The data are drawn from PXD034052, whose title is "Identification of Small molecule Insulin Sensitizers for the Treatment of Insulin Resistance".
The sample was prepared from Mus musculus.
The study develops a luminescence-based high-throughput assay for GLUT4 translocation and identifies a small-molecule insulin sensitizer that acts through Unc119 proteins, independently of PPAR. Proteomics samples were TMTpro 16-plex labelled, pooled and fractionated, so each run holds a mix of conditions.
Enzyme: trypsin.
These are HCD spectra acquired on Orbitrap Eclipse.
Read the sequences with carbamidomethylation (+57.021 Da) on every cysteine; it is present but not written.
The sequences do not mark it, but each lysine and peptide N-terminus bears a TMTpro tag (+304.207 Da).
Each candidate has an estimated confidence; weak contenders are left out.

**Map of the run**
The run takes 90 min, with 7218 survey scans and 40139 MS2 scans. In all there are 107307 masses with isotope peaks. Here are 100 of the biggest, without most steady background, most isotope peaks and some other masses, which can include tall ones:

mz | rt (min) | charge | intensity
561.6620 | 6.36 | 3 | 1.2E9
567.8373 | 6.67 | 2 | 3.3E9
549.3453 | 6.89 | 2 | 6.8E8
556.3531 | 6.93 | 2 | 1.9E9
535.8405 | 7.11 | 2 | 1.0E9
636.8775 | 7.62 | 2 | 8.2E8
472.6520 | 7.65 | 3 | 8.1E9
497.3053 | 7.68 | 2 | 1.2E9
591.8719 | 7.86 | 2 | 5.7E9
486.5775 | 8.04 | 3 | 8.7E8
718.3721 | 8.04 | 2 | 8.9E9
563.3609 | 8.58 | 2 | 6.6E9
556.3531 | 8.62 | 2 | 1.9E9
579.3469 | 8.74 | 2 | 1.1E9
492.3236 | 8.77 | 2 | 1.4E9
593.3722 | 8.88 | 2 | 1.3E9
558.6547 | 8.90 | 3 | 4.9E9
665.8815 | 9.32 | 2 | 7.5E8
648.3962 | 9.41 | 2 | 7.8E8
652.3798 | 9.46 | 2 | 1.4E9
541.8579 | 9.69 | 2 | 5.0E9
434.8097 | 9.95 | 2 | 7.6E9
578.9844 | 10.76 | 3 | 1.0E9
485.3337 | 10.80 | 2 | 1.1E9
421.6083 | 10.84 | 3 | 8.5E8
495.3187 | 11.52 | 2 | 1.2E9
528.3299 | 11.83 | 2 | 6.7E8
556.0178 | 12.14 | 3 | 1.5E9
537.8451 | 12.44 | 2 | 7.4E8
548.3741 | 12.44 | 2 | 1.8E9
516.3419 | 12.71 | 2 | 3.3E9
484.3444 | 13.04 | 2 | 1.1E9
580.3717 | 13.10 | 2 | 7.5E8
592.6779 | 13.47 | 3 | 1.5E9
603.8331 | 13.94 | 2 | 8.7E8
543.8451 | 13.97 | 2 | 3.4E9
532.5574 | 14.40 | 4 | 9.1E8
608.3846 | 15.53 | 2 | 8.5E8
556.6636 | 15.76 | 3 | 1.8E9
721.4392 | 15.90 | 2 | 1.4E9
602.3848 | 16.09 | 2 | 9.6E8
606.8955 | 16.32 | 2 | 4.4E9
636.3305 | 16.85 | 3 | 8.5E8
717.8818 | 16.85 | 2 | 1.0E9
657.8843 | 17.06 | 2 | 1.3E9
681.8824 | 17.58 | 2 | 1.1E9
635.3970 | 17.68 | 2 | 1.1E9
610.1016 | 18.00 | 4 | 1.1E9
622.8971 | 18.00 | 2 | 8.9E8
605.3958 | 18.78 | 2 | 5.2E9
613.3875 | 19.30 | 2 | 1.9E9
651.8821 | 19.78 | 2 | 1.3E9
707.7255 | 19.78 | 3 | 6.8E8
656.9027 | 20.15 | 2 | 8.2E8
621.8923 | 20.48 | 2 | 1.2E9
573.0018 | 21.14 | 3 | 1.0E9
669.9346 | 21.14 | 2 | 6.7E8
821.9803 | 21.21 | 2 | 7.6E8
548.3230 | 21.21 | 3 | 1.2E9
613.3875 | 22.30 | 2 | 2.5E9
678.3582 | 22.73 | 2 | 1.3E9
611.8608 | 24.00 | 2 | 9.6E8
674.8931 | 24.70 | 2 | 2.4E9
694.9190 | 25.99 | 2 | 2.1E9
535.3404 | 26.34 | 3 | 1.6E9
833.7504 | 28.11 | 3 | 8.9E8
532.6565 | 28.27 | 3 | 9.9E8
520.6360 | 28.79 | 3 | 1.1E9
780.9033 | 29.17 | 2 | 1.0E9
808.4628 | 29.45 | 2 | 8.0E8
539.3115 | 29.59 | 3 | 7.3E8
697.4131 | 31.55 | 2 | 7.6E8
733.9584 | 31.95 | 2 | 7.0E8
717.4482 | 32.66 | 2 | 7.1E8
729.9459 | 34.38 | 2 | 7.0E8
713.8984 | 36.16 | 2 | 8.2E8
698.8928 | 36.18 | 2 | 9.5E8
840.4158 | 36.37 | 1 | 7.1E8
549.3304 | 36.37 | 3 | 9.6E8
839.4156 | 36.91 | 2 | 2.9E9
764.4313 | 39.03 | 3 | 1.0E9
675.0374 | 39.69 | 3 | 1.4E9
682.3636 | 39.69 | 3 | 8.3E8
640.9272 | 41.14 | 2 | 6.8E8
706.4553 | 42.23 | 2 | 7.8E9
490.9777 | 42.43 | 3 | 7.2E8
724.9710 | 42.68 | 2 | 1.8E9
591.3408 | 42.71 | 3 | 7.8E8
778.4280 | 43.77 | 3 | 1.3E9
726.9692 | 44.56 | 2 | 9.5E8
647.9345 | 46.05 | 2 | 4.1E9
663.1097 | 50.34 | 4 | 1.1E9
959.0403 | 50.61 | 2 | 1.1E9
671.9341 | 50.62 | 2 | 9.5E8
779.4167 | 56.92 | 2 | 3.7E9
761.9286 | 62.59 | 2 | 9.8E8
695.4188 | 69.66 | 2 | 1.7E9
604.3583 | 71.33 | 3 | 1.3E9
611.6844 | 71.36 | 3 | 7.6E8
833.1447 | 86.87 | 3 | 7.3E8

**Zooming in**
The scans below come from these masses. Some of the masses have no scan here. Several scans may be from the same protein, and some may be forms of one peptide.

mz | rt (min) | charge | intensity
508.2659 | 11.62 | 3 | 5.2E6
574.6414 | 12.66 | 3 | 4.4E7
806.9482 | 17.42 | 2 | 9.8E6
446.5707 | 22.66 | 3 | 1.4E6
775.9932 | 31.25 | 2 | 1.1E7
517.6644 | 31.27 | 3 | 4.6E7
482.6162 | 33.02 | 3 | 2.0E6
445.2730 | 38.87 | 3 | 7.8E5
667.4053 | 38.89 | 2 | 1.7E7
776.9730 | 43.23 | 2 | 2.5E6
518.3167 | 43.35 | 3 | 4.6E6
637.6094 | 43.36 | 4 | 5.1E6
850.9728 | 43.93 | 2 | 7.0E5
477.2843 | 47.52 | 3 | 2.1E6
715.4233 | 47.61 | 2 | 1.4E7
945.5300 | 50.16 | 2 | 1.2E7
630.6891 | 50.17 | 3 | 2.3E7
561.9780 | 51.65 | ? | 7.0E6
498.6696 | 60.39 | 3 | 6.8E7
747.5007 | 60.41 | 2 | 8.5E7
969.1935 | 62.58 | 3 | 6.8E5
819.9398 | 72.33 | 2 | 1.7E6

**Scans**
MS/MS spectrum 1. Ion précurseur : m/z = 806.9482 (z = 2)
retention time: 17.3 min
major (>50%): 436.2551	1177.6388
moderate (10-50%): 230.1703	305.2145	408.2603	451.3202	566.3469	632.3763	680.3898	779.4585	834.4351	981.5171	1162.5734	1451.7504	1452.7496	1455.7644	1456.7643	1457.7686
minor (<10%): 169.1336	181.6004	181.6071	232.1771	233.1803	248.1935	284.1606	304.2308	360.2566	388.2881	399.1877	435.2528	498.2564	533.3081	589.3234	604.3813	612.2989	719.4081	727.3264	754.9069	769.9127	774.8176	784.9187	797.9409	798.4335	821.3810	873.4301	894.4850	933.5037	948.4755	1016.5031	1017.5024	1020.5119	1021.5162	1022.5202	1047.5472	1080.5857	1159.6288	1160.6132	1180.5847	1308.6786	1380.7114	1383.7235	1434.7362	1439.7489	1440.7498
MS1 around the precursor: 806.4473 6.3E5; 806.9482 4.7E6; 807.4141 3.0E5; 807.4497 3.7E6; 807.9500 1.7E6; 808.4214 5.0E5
Best candidate: MPVSDVNDK (firm)
Fragment matches: 451.3202 [y1]; 566.3469 [y2]; 680.3898 [y3]; 779.4585 [y4]; 894.4850 [y5]; 981.5171 [y6]; 1080.5857 [y7]; 1177.6388 [y8]; 589.3234 [y8 2+]; 436.2551 [b1]; 533.3081 [b2]; 632.3763 [b3]; 719.4081 [b4]; 834.4351 [b5]; 933.5037 [b6]; 1047.5472 [b7]; 1162.5734 [b8]; 1159.6288 [y8-H2O]; 1160.6132 [y8-NH3]; 408.2603 [a1]; 604.3813 [a3]; 797.9409 [p-H2O 2+]; 798.4335 [p-NH3 2+]; 284.1606 [internal PVS]; 399.1877 [internal PVSD]; 498.2564 [internal PVSDV]; 612.2989 [internal PVSDVN]; 305.2145 [cleaved tag]

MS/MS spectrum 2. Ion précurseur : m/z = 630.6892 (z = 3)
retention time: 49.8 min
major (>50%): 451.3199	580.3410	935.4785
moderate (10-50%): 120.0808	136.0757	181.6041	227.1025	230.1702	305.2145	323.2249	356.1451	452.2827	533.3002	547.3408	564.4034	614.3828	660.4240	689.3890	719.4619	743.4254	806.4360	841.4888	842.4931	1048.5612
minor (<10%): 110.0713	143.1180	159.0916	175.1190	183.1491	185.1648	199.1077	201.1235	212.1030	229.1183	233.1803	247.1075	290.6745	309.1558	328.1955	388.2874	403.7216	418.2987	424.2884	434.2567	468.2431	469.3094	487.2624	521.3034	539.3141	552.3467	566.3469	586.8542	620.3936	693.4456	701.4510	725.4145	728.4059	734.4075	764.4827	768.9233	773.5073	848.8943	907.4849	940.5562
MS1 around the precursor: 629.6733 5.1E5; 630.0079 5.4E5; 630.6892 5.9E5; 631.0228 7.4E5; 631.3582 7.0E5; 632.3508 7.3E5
Best candidate: FQPEELVEYK (firm)
Fragment matches: 451.3199 [y1]; 614.3828 [y2]; 743.4254 [y3]; 842.4931 [y4]; 452.2827 [b1]; 580.3410 [b2]; 806.4360 [b4]; 935.4785 [b5]; 1048.5612 [b6]; 725.4145 [y3-H2O]; 424.2884 [a1]; 552.3467 [a2]; 907.4849 [a5]; 199.1077 [internal PE-CO]; 201.1235 [internal VE-CO]; 227.1025 [internal PE]; 229.1183 [internal VE]; 356.1451 [internal PEE]; 120.0808 [imm(F)]; 136.0757 [imm(Y)]; 305.2145 [cleaved tag]

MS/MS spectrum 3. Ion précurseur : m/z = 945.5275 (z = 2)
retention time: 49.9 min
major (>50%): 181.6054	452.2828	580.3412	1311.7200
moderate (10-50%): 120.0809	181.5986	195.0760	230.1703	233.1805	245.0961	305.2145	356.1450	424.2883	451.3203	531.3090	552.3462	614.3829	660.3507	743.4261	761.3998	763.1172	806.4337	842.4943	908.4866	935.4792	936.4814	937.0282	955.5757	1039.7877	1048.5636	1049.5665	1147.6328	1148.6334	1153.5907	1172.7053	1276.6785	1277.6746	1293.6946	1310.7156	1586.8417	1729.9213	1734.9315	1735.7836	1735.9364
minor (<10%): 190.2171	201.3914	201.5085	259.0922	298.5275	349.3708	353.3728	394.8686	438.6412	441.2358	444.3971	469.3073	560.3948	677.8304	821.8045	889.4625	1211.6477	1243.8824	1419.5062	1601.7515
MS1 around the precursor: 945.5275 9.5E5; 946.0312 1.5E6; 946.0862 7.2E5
Same neutral mass as scan 2, at another charge and at about the same time. The peaks in common include that scan's b2, b4, b5, b6, y1, y2, y3 and y4.
Best candidate: FQPEELVEYK (firm)
Fragment matches: 451.3203 [y1]; 614.3829 [y2]; 743.4261 [y3]; 842.4943 [y4]; 955.5757 [y5]; 1310.7156 [y8]; 452.2828 [b1]; 580.3412 [b2]; 806.4337 [b4]; 935.4792 [b5]; 1048.5636 [b6]; 1147.6328 [b7]; 1276.6785 [b8]; 1293.6946 [y8-NH3]; 424.2883 [a1]; 552.3462 [a2]; 259.0922 [internal EE]; 356.1450 [internal PEE]; 120.0809 [imm(F)]; 305.2145 [cleaved tag]; 1311.7200 [y8 isotope]

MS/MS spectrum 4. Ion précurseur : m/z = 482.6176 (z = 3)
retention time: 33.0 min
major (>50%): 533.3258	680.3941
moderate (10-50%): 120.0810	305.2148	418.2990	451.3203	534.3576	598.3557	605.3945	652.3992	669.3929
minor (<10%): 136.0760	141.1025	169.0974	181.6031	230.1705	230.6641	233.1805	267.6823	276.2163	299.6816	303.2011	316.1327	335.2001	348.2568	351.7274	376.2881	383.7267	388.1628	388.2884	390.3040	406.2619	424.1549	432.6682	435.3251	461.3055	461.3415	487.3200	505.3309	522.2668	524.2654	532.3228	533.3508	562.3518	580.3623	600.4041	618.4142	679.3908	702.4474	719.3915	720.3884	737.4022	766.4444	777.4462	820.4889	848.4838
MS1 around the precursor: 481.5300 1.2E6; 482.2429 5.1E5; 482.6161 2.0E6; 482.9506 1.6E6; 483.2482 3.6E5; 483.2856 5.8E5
Best candidate: LDFPAM(+15.99)K (good)
Fragment matches: 451.3203 [y1]; 598.3557 [y2]; 299.6816 [y2 2+]; 669.3929 [y3]; 335.2001 [y3 2+]; 766.4444 [y4]; 383.7267 [y4 2+]; 418.2990 [b1]; 533.3258 [b2]; 680.3941 [b3]; 777.4462 [b4]; 848.4838 [b5]; 534.3576 [y2-CH4SO]; 267.6823 [y2-CH4SO 2+]; 605.3945 [y3-CH4SO]; 303.2011 [y3-CH4SO 2+]; 702.4474 [y4-CH4SO]; 351.7274 [y4-CH4SO 2+]; 390.3040 [a1]; 505.3309 [a2]; 652.3992 [a3]; 820.4889 [a5]; 141.1025 [internal PA-CO]; 169.0974 [internal PA]; 316.1327 [internal PAM(+15.99)]; 120.0810 [imm(F)]; 305.2148 [cleaved tag]

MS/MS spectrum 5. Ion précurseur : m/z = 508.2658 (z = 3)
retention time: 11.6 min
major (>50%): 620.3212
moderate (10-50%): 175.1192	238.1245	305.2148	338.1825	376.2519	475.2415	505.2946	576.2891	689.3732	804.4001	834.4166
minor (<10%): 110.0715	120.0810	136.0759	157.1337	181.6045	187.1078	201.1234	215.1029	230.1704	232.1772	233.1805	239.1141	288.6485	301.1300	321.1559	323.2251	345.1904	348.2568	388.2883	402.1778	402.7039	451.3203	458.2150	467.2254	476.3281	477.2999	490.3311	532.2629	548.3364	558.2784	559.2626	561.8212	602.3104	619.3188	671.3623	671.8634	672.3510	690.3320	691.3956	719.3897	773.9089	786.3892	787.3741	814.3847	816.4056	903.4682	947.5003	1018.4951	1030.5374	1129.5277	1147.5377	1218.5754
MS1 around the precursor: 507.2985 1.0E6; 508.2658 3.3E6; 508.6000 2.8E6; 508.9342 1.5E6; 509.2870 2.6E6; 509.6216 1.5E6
Best candidate: AEDVDLTHYR (firm)
Fragment matches: 175.1192 [y1]; 338.1825 [y2]; 475.2415 [y3]; 238.1245 [y3 2+]; 576.2891 [y4]; 288.6485 [y4 2+]; 689.3732 [y5]; 345.1904 [y5 2+]; 804.4001 [y6]; 402.7039 [y6 2+]; 903.4682 [y7]; 1018.4951 [y8]; 1147.5377 [y9]; 376.2519 [b1]; 505.2946 [b2]; 620.3212 [b3]; 719.3897 [b4]; 834.4166 [b5]; 947.5003 [b6]; 321.1559 [y2-NH3]; 458.2150 [y3-NH3]; 558.2784 [y4-H2O]; 559.2626 [y4-NH3]; 671.3623 [y5-H2O]; 672.3510 [y5-NH3]; 786.3892 [y6-H2O]; 787.3741 [y6-NH3]; 1129.5277 [y9-H2O]; 602.3104 [b3-H2O]; 816.4056 [b5-H2O]; 1030.5374 [b7-H2O]; 348.2568 [a1]; 477.2999 [a2]; 691.3956 [a4]; 187.1078 [internal DV-CO]; 215.1029 [internal DV]; 239.1141 [internal TH]; 301.1300 [internal HY]; 402.1778 [internal THY]; 467.2254 [internal DLTH]; 110.0715 [imm(H)]; 136.0759 [imm(Y)]; 305.2148 [cleaved tag]

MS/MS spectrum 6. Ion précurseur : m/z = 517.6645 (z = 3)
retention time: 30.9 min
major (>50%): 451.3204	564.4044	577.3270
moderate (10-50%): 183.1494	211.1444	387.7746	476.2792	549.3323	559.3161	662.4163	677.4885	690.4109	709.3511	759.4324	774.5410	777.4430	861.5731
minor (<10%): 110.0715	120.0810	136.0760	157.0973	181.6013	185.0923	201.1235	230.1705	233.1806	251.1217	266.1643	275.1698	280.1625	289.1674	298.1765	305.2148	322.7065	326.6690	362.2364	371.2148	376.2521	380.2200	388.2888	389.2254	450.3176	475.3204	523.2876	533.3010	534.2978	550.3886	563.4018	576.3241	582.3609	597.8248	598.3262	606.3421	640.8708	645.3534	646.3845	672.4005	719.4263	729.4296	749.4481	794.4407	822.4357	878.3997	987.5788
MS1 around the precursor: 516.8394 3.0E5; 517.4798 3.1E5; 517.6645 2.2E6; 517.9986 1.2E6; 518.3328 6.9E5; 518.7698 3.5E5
Best candidate: GNTISPIIK (firm)
Fragment matches: 451.3204 [y1]; 564.4044 [y2]; 677.4885 [y3]; 774.5410 [y4]; 387.7746 [y4 2+]; 861.5731 [y5]; 362.2364 [b1]; 476.2792 [b2]; 577.3270 [b3]; 690.4109 [b4]; 777.4430 [b5]; 987.5788 [b7]; 559.3161 [b3-H2O]; 672.4005 [b4-H2O]; 759.4324 [b5-H2O]; 549.3323 [a3]; 662.4163 [a4]; 749.4481 [a5]; 157.0973 [internal SP-CO]; 183.1494 [internal PI-CO]; 185.0923 [internal SP]; 201.1235 [internal IS]; 211.1444 [internal PI]; 298.1765 [internal ISP]; 305.2148 [cleaved tag]

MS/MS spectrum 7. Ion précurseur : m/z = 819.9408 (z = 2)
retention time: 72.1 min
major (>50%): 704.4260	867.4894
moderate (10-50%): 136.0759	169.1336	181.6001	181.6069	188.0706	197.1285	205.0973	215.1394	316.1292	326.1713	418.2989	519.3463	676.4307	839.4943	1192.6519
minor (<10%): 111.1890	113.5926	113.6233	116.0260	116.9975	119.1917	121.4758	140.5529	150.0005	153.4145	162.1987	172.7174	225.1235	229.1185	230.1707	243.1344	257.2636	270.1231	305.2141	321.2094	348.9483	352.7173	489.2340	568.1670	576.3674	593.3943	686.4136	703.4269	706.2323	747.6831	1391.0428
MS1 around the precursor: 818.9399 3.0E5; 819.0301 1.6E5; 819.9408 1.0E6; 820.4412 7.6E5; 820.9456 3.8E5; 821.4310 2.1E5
Best candidate: LTGQYPVELEW (firm)
Fragment matches: 205.0973 [y1]; 418.2989 [b1]; 519.3463 [b2]; 576.3674 [b3]; 704.4260 [b4]; 867.4894 [b5]; 1192.6519 [b8]; 316.1292 [y2-H2O]; 686.4136 [b4-H2O]; 676.4307 [a4]; 839.4943 [a5]; 169.1336 [internal PV-CO]; 197.1285 [internal PV]; 215.1394 [internal EL-CO]; 225.1235 [internal EL-H2O]; 229.1185 [internal VE]; 243.1344 [internal EL]; 326.1713 [internal PVE]; 489.2340 [internal YPVE]; 136.0759 [imm(Y)]; 305.2141 [cleaved tag]

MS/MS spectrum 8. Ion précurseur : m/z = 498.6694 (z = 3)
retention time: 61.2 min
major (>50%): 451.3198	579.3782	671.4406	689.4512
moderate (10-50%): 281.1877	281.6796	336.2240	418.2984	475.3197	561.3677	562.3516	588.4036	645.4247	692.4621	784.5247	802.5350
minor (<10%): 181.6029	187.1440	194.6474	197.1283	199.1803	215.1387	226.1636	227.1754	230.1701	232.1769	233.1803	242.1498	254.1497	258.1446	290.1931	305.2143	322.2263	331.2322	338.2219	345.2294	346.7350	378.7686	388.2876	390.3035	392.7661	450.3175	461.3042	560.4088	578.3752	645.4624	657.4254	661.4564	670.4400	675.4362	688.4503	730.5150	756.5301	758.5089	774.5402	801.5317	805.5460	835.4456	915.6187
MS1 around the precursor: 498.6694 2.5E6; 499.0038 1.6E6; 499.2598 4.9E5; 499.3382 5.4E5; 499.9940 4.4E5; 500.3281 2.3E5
Best candidate: LGLTLLQK (firm)
Fragment matches: 451.3198 [y1]; 226.1636 [y1 2+]; 579.3782 [y2]; 290.1931 [y2 2+]; 692.4621 [y3]; 346.7350 [y3 2+]; 805.5460 [y4]; 418.2984 [b1]; 475.3197 [b2]; 588.4036 [b3]; 689.4512 [b4]; 802.5350 [b5]; 915.6187 [b6]; 561.3677 [y2-H2O]; 562.3516 [y2-NH3]; 281.6796 [y2-NH3 2+]; 675.4362 [y3-NH3]; 338.2219 [y3-NH3 2+]; 671.4406 [b4-H2O]; 784.5247 [b5-H2O]; 390.3035 [a1]; 560.4088 [a3]; 661.4564 [a4]; 774.5402 [a5]; 187.1440 [internal LT-CO]; 197.1283 [internal LT-H2O]; 199.1803 [internal LL-CO]; 215.1387 [internal LT]; 227.1754 [internal LL]; 242.1498 [internal LQ]; 305.2143 [cleaved tag]

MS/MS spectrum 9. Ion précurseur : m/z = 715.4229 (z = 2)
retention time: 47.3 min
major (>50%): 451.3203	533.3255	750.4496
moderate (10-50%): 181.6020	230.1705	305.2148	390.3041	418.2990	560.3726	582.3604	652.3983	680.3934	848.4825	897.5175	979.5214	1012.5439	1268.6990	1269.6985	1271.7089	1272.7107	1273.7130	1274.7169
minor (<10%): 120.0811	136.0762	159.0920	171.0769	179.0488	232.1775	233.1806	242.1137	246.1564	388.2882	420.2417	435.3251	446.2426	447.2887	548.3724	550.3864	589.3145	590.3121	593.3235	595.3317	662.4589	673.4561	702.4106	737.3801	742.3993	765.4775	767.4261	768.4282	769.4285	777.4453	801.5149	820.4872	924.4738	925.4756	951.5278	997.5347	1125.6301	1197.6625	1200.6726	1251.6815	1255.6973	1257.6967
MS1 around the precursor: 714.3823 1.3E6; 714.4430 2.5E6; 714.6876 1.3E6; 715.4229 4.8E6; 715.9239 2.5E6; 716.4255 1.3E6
Against scan 4, the neutral mass is about 16.00 Da lighter. Shared peaks include scan 4's b1, b2, b3, b4, b5 and y1. Moved by the same mass: that scan's y2 to 582.3604, y4 to 750.4496.
Best candidate: LDFPAMK (firm)
Fragment matches: 451.3203 [y1]; 582.3604 [y2]; 750.4496 [y4]; 897.5175 [y5]; 1012.5439 [y6]; 418.2990 [b1]; 533.3255 [b2]; 680.3934 [b3]; 777.4453 [b4]; 848.4825 [b5]; 979.5214 [b6]; 390.3041 [a1]; 652.3983 [a3]; 820.4872 [a5]; 951.5278 [a6]; 120.0811 [imm(F)]; 305.2148 [cleaved tag]

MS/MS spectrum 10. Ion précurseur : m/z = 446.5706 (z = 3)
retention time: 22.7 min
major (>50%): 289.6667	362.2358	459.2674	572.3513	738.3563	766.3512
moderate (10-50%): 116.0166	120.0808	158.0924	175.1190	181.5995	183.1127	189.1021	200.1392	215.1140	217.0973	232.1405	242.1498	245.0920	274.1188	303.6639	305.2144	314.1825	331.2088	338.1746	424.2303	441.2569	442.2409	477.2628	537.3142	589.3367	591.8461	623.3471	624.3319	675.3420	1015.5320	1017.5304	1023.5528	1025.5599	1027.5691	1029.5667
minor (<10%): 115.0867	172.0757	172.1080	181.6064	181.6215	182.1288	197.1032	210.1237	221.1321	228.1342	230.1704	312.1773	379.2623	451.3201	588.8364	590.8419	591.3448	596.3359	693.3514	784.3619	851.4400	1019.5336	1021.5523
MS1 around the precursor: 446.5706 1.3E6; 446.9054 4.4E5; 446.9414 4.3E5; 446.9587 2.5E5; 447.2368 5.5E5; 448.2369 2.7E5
Best candidate: unknown

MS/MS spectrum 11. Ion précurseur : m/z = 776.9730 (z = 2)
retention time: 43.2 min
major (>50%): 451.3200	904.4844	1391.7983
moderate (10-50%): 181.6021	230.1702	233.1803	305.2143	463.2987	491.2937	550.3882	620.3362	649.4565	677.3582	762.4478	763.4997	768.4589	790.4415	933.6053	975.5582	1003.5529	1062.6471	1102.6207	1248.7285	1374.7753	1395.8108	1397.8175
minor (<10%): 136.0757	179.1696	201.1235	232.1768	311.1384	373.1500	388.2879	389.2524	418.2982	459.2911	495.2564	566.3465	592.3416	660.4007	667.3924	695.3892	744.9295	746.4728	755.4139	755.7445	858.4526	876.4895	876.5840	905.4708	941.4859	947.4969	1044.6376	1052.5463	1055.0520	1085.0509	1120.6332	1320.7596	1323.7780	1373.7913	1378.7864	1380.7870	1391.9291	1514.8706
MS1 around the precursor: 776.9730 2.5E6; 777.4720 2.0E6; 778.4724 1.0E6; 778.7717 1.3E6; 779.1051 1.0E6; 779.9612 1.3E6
Best candidate: WEGLNVVK (firm)
Fragment matches: 451.3200 [y1]; 550.3882 [y2]; 649.4565 [y3]; 763.4997 [y4]; 876.5840 [y5]; 933.6053 [y6]; 1062.6471 [y7]; 491.2937 [b1]; 620.3362 [b2]; 677.3582 [b3]; 790.4415 [b4]; 904.4844 [b5]; 1003.5529 [b6]; 1102.6207 [b7]; 746.4728 [y4-NH3]; 1044.6376 [y7-H2O]; 463.2987 [a1]; 592.3416 [a2]; 762.4478 [a4]; 876.4895 [a5]; 975.5582 [a6]; 768.4589 [p-NH3 2+]; 305.2143 [cleaved tag]

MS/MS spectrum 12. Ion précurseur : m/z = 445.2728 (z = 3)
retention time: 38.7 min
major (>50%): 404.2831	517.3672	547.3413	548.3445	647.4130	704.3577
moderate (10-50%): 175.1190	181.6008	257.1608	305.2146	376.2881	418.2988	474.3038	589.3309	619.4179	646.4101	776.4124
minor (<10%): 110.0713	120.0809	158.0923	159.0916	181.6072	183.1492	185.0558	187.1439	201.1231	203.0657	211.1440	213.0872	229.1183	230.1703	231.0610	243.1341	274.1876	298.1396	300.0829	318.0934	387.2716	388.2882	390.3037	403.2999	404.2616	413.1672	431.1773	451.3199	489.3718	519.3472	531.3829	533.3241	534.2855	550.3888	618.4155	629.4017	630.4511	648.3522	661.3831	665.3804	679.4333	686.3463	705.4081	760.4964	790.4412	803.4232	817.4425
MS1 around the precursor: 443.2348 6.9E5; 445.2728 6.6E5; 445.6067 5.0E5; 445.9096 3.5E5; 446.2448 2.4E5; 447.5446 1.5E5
Best candidate: VLIDDSIVR (firm)
Fragment matches: 175.1190 [y1]; 274.1876 [y2]; 387.2716 [y3]; 474.3038 [y4]; 589.3309 [y5]; 704.3577 [y6]; 817.4425 [y7]; 404.2831 [b1]; 517.3672 [b2]; 630.4511 [b3]; 158.0923 [y1-NH3]; 257.1608 [y2-NH3]; 686.3463 [y6-H2O]; 376.2881 [a1]; 489.3718 [a2]; 185.0558 [internal DS-H2O]; 201.1231 [internal SI]; 203.0657 [internal DS]; 229.1183 [internal ID]; 231.0610 [internal DD]; 300.0829 [internal DDS-H2O]; 318.0934 [internal DDS]; 431.1773 [internal IDDS]; 305.2146 [cleaved tag]

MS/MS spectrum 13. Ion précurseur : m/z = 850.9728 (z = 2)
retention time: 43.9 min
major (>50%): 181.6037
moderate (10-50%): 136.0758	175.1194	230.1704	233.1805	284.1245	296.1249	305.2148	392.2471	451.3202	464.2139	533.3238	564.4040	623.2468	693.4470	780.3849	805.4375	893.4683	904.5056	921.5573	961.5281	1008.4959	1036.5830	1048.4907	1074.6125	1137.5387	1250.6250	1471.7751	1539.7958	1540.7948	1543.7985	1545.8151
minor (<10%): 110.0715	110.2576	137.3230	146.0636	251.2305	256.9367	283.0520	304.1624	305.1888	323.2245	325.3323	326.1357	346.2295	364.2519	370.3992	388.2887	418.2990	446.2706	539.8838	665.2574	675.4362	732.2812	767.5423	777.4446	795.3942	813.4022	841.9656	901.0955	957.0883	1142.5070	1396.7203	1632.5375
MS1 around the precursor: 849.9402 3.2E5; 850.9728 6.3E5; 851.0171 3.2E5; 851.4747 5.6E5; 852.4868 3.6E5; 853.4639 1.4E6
Best candidate: SWSDLDELK (firm)
Fragment matches: 451.3202 [y1]; 564.4040 [y2]; 693.4470 [y3]; 921.5573 [y5]; 1036.5830 [y6]; 392.2471 [b1]; 780.3849 [b4]; 893.4683 [b5]; 1008.4959 [b6]; 1137.5387 [b7]; 1250.6250 [b8]; 675.4362 [y3-H2O]; 364.2519 [a1]; 841.9656 [p-H2O 2+]; 305.2148 [cleaved tag]

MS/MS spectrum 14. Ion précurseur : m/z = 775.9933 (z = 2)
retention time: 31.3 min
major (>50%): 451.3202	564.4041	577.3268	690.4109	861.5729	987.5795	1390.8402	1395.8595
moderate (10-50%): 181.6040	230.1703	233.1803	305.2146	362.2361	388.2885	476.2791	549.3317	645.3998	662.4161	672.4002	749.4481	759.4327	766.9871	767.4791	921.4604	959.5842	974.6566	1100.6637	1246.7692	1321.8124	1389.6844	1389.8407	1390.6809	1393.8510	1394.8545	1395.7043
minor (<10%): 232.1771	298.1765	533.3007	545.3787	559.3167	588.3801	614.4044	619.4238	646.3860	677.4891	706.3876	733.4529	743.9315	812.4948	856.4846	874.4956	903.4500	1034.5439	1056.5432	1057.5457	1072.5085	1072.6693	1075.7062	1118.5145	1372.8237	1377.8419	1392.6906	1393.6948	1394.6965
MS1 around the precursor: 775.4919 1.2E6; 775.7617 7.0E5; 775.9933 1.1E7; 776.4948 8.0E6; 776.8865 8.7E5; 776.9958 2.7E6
Same neutral mass as scan 6, at another charge and at about the same time. Recurring here: scan 6's b2, b3, b4, b7, y1, y2, y3 and y5.
Best candidate: GNTISPIIK (firm)
Fragment matches: 451.3202 [y1]; 564.4041 [y2]; 677.4891 [y3]; 861.5729 [y5]; 974.6566 [y6]; 1075.7062 [y7]; 362.2361 [b1]; 476.2791 [b2]; 577.3268 [b3]; 690.4109 [b4]; 874.4956 [b6]; 987.5795 [b7]; 1100.6637 [b8]; 559.3167 [b3-H2O]; 672.4002 [b4-H2O]; 759.4327 [b5-H2O]; 856.4846 [b6-H2O]; 549.3317 [a3]; 662.4161 [a4]; 959.5842 [a7]; 1072.6693 [a8]; 766.9871 [p-H2O 2+]; 767.4791 [p-NH3 2+]; 298.1765 [internal ISP]; 305.2146 [cleaved tag]

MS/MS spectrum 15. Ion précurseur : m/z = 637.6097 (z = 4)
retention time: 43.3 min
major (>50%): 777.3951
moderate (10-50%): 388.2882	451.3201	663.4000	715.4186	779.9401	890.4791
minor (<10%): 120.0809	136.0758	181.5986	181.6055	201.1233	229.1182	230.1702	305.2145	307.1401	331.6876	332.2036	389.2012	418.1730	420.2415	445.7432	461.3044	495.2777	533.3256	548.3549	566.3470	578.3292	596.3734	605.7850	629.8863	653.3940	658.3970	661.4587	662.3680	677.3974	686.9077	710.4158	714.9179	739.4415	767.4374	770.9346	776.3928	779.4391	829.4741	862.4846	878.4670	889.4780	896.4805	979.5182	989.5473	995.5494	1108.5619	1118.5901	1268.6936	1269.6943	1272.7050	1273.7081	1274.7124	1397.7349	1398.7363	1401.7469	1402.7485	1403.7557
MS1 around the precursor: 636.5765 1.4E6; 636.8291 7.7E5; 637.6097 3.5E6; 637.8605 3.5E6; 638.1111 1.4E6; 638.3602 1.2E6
Best candidate: DLEDIVEGGGYKPDK (firm)
Fragment matches: 451.3201 [y1]; 566.3470 [y2]; 663.4000 [y3]; 332.2036 [y3 2+]; 548.3549 [y4 2+]; 629.8863 [y5 2+]; 658.3970 [y6 2+]; 686.9077 [y7 2+]; 715.4186 [y8 2+]; 779.9401 [y9 2+]; 829.4741 [y10 2+]; 420.2415 [b1]; 533.3256 [b2]; 662.3680 [b3]; 777.3951 [b4]; 890.4791 [b5]; 989.5473 [b6]; 1118.5901 [b7]; 770.9346 [y9-H2O 2+]; 862.4846 [a5]; 201.1233 [internal DI-CO]; 229.1182 [internal DI]; 596.3734 [internal YK]; 653.3940 [internal GYK]; 710.4158 [internal GGYK]; 136.0758 [imm(Y)]; 305.2145 [cleaved tag]

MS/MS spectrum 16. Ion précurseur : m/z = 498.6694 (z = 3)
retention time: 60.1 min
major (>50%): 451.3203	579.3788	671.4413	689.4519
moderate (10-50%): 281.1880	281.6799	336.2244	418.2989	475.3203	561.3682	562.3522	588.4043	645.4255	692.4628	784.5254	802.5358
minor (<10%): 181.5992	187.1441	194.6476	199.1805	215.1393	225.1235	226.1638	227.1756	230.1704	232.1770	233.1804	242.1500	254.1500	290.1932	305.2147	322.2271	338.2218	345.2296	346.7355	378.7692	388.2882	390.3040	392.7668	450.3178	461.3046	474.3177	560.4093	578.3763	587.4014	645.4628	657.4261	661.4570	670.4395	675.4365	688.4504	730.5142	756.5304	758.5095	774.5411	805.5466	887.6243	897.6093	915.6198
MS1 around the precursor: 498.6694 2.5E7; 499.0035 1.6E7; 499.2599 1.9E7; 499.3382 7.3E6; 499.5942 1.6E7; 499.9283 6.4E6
Same precursor as scan 8. Shared peaks include scan 8's b6, y1, y1 2+, y2, y2 2+, y3, y3 2+ and y4.
Best candidate: LGLTLLQK (firm)
Fragment matches: 451.3203 [y1]; 226.1638 [y1 2+]; 579.3788 [y2]; 290.1932 [y2 2+]; 692.4628 [y3]; 346.7355 [y3 2+]; 805.5466 [y4]; 418.2989 [b1]; 475.3203 [b2]; 588.4043 [b3]; 689.4519 [b4]; 802.5358 [b5]; 915.6198 [b6]; 561.3682 [y2-H2O]; 562.3522 [y2-NH3]; 281.6799 [y2-NH3 2+]; 675.4365 [y3-NH3]; 338.2218 [y3-NH3 2+]; 671.4413 [b4-H2O]; 784.5254 [b5-H2O]; 897.6093 [b6-H2O]; 390.3040 [a1]; 560.4093 [a3]; 661.4570 [a4]; 774.5411 [a5]; 887.6243 [a6]; 187.1441 [internal LT-CO]; 199.1805 [internal LL-CO]; 215.1393 [internal LT]; 227.1756 [internal LL]; 242.1500 [internal LQ]; 305.2147 [cleaved tag]

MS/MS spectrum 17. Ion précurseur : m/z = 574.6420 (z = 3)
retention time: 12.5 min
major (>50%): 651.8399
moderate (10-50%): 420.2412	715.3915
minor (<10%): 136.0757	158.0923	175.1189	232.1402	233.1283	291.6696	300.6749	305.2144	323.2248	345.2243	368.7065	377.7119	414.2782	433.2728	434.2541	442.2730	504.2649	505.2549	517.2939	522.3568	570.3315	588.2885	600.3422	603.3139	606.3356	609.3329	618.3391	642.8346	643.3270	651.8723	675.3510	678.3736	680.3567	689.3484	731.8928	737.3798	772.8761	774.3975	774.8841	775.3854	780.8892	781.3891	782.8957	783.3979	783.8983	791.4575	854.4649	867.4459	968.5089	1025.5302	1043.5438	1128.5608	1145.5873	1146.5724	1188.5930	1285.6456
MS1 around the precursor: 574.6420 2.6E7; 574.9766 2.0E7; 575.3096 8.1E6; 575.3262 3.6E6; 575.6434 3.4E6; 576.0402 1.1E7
Best candidate: DPYGNRPLCIGR (firm)
Fragment matches: 175.1189 [y1]; 232.1402 [y2]; 345.2243 [y3]; 505.2549 [y4]; 618.3391 [y5]; 715.3915 [y6]; 603.3139 [y10 2+]; 651.8399 [y11 2+]; 420.2412 [b1]; 517.2939 [b2]; 680.3567 [b3]; 737.3798 [b4]; 504.2649 [b6 2+]; 609.3329 [b8 2+]; 689.3484 [b9 2+]; 774.3975 [b11 2+]; 158.0923 [y1-NH3]; 854.4649 [y7-NH3]; 968.5089 [y8-NH3]; 1025.5302 [y9-NH3]; 1188.5930 [y10-NH3]; 1285.6456 [y11-NH3]; 643.3270 [y11-NH3 2+]; 588.2885 [internal PYGNR]; 136.0757 [imm(Y)]; 305.2144 [cleaved tag]

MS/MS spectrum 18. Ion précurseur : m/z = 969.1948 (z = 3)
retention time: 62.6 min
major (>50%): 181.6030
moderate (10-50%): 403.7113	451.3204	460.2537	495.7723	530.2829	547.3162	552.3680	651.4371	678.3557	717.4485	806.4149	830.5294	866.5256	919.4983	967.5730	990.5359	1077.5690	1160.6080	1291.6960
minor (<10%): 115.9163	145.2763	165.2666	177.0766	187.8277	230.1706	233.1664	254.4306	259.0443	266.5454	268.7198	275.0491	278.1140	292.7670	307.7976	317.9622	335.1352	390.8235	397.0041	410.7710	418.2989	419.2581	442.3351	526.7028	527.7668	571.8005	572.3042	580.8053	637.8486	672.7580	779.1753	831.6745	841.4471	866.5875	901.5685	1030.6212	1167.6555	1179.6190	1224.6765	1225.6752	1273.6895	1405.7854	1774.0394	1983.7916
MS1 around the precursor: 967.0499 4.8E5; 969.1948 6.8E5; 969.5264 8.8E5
Best candidate: NQMQIASTLLNYGAETNTVTK (firm)
Fragment matches: 451.3204 [y1]; 552.3680 [y2]; 651.4371 [y3]; 866.5256 [y5]; 967.5730 [y6]; 1167.6555 [y8]; 1224.6765 [y9]; 419.2581 [b1]; 547.3162 [b2]; 678.3557 [b3]; 806.4149 [b4]; 919.4983 [b5]; 990.5359 [b6]; 1077.5690 [b7]; 1291.6960 [b9]; 1160.6080 [b8-H2O]; 1273.6895 [b9-H2O]; 278.1140 [internal NY]; 335.1352 [internal NYG]; 1225.6752 [y9 isotope]

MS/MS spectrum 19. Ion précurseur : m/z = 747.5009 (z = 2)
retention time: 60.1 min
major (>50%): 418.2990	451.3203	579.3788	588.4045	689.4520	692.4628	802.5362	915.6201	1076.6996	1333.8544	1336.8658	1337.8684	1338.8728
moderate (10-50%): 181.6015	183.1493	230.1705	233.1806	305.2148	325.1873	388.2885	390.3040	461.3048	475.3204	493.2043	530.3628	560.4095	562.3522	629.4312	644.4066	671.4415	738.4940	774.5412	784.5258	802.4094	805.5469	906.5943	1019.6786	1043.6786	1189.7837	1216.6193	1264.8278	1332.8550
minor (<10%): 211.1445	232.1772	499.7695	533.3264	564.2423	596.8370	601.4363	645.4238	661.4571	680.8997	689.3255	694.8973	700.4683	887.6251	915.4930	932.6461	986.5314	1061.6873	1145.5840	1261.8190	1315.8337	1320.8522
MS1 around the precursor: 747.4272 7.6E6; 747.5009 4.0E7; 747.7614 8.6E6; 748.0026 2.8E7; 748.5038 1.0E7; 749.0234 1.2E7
Same neutral mass as scan 8, in a different charge state. The peaks in common include scan 8's b3, b4, b5, b6, y1, y2, y3 and y4.
Best candidate: LGLTLLQK (firm)
Fragment matches: 451.3203 [y1]; 579.3788 [y2]; 692.4628 [y3]; 805.5469 [y4]; 906.5943 [y5]; 1019.6786 [y6]; 1076.6996 [y7]; 418.2990 [b1]; 475.3204 [b2]; 588.4045 [b3]; 689.4520 [b4]; 802.5362 [b5]; 915.6201 [b6]; 1043.6786 [b7]; 562.3522 [y2-NH3]; 671.4415 [b4-H2O]; 784.5258 [b5-H2O]; 390.3040 [a1]; 560.4095 [a3]; 661.4571 [a4]; 774.5412 [a5]; 887.6251 [a6]; 738.4940 [p-H2O 2+]; 305.2148 [cleaved tag]

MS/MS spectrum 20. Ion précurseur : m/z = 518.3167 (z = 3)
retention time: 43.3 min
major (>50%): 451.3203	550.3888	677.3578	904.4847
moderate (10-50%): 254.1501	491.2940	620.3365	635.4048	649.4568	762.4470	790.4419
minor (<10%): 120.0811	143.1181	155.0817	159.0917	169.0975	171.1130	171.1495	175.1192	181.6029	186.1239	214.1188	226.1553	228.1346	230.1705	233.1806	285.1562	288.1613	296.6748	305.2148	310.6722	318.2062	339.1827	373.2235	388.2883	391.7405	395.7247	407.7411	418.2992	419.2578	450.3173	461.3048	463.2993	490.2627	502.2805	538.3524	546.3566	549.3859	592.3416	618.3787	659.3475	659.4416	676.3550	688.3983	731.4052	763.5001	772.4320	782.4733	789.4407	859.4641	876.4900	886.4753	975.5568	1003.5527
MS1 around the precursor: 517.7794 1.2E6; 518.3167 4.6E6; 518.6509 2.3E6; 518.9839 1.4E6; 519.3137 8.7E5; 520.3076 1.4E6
The same neutral mass as scan 11, at another charge and at about the same time. The peaks in common include that scan's b3, b4, b5, b6, y1, y2, y3 and y4.
Best candidate: WEGLNVVK (firm)
Fragment matches: 451.3203 [y1]; 550.3888 [y2]; 649.4568 [y3]; 763.5001 [y4]; 491.2940 [b1]; 620.3365 [b2]; 677.3578 [b3]; 790.4419 [b4]; 904.4847 [b5]; 1003.5527 [b6]; 659.3475 [b3-H2O]; 772.4320 [b4-H2O]; 886.4753 [b5-H2O]; 463.2993 [a1]; 592.3416 [a2]; 762.4470 [a4]; 876.4900 [a5]; 975.5568 [a6]; 143.1181 [internal GL-CO]; 171.1130 [internal GL]; 186.1239 [internal NV-CO]; 214.1188 [internal NV]; 228.1346 [internal LN]; 285.1562 [internal GLN]; 159.0917 [imm(W)]; 305.2148 [cleaved tag]

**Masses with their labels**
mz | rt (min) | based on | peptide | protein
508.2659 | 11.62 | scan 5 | AEDVDLTHYR | Ppp1r7
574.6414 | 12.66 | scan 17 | DPYGNRPLCIGR | Ppat
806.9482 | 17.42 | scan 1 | MPVSDVNDK | Ppat
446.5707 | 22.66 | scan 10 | no label | -
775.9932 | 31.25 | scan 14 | GNTISPIIK | Ppat
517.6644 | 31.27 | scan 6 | GNTISPIIK | Ppat
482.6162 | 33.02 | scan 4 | LDFPAM(+15.99)K | Glo1
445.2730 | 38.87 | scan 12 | VLIDDSIVR | Ppat
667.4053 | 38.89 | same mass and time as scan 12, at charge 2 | VLIDDSIVR | Ppat
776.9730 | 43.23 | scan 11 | WEGLNVVK | Nme1 (or a close relative)
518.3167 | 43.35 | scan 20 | WEGLNVVK | Nme1 (or a close relative)
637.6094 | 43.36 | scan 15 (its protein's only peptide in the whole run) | DLEDIVEGGGYKPDK | Cd99l2 (rests on one peptide)
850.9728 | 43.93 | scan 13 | SWSDLDELK | Ppp1r7
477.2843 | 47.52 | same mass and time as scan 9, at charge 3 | LDFPAMK | Glo1
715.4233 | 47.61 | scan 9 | LDFPAMK | Glo1
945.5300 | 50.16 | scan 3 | FQPEELVEYK | Nme1
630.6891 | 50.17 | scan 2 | FQPEELVEYK | Nme1
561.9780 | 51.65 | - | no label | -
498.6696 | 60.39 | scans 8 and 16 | LGLTLLQK | Glo1
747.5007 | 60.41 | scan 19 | LGLTLLQK | Glo1
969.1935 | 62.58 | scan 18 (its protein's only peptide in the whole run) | NQMQIASTLLNYGAETNTVTK | Ank2 (rests on one peptide)
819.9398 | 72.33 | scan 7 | LTGQYPVELEW | Ppat

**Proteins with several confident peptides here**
- Scans 1, 6, 7, 12, 14 and 17: 5 peptides of Amidophosphoribosyltransferase (Ppat, Q8CIH9). These scans cover residues 199-210, 212-220, 386-403 and 507-517 of its 517 residues.
- Scans 2, 3, 11 and 20: 2 peptides of Nucleoside diphosphate kinase A (Nme1, P15532). These scans cover residues 78-85 and 134-143 of its 152 residues. 1 of the peptides could also come from a close relative.
- Scans 4, 8, 9, 16 and 19: 2 peptides of Lactoylglutathione lyase (Glo1, Q9CPU0). These scans cover residues 53-67 of its 184 residues.
- Scans 5 and 13: 2 peptides of Protein phosphatase 1 regulatory subunit 7 (Ppp1r7, Q3UM45). These scans cover residues 79-88 and 311-319 of its 361 residues.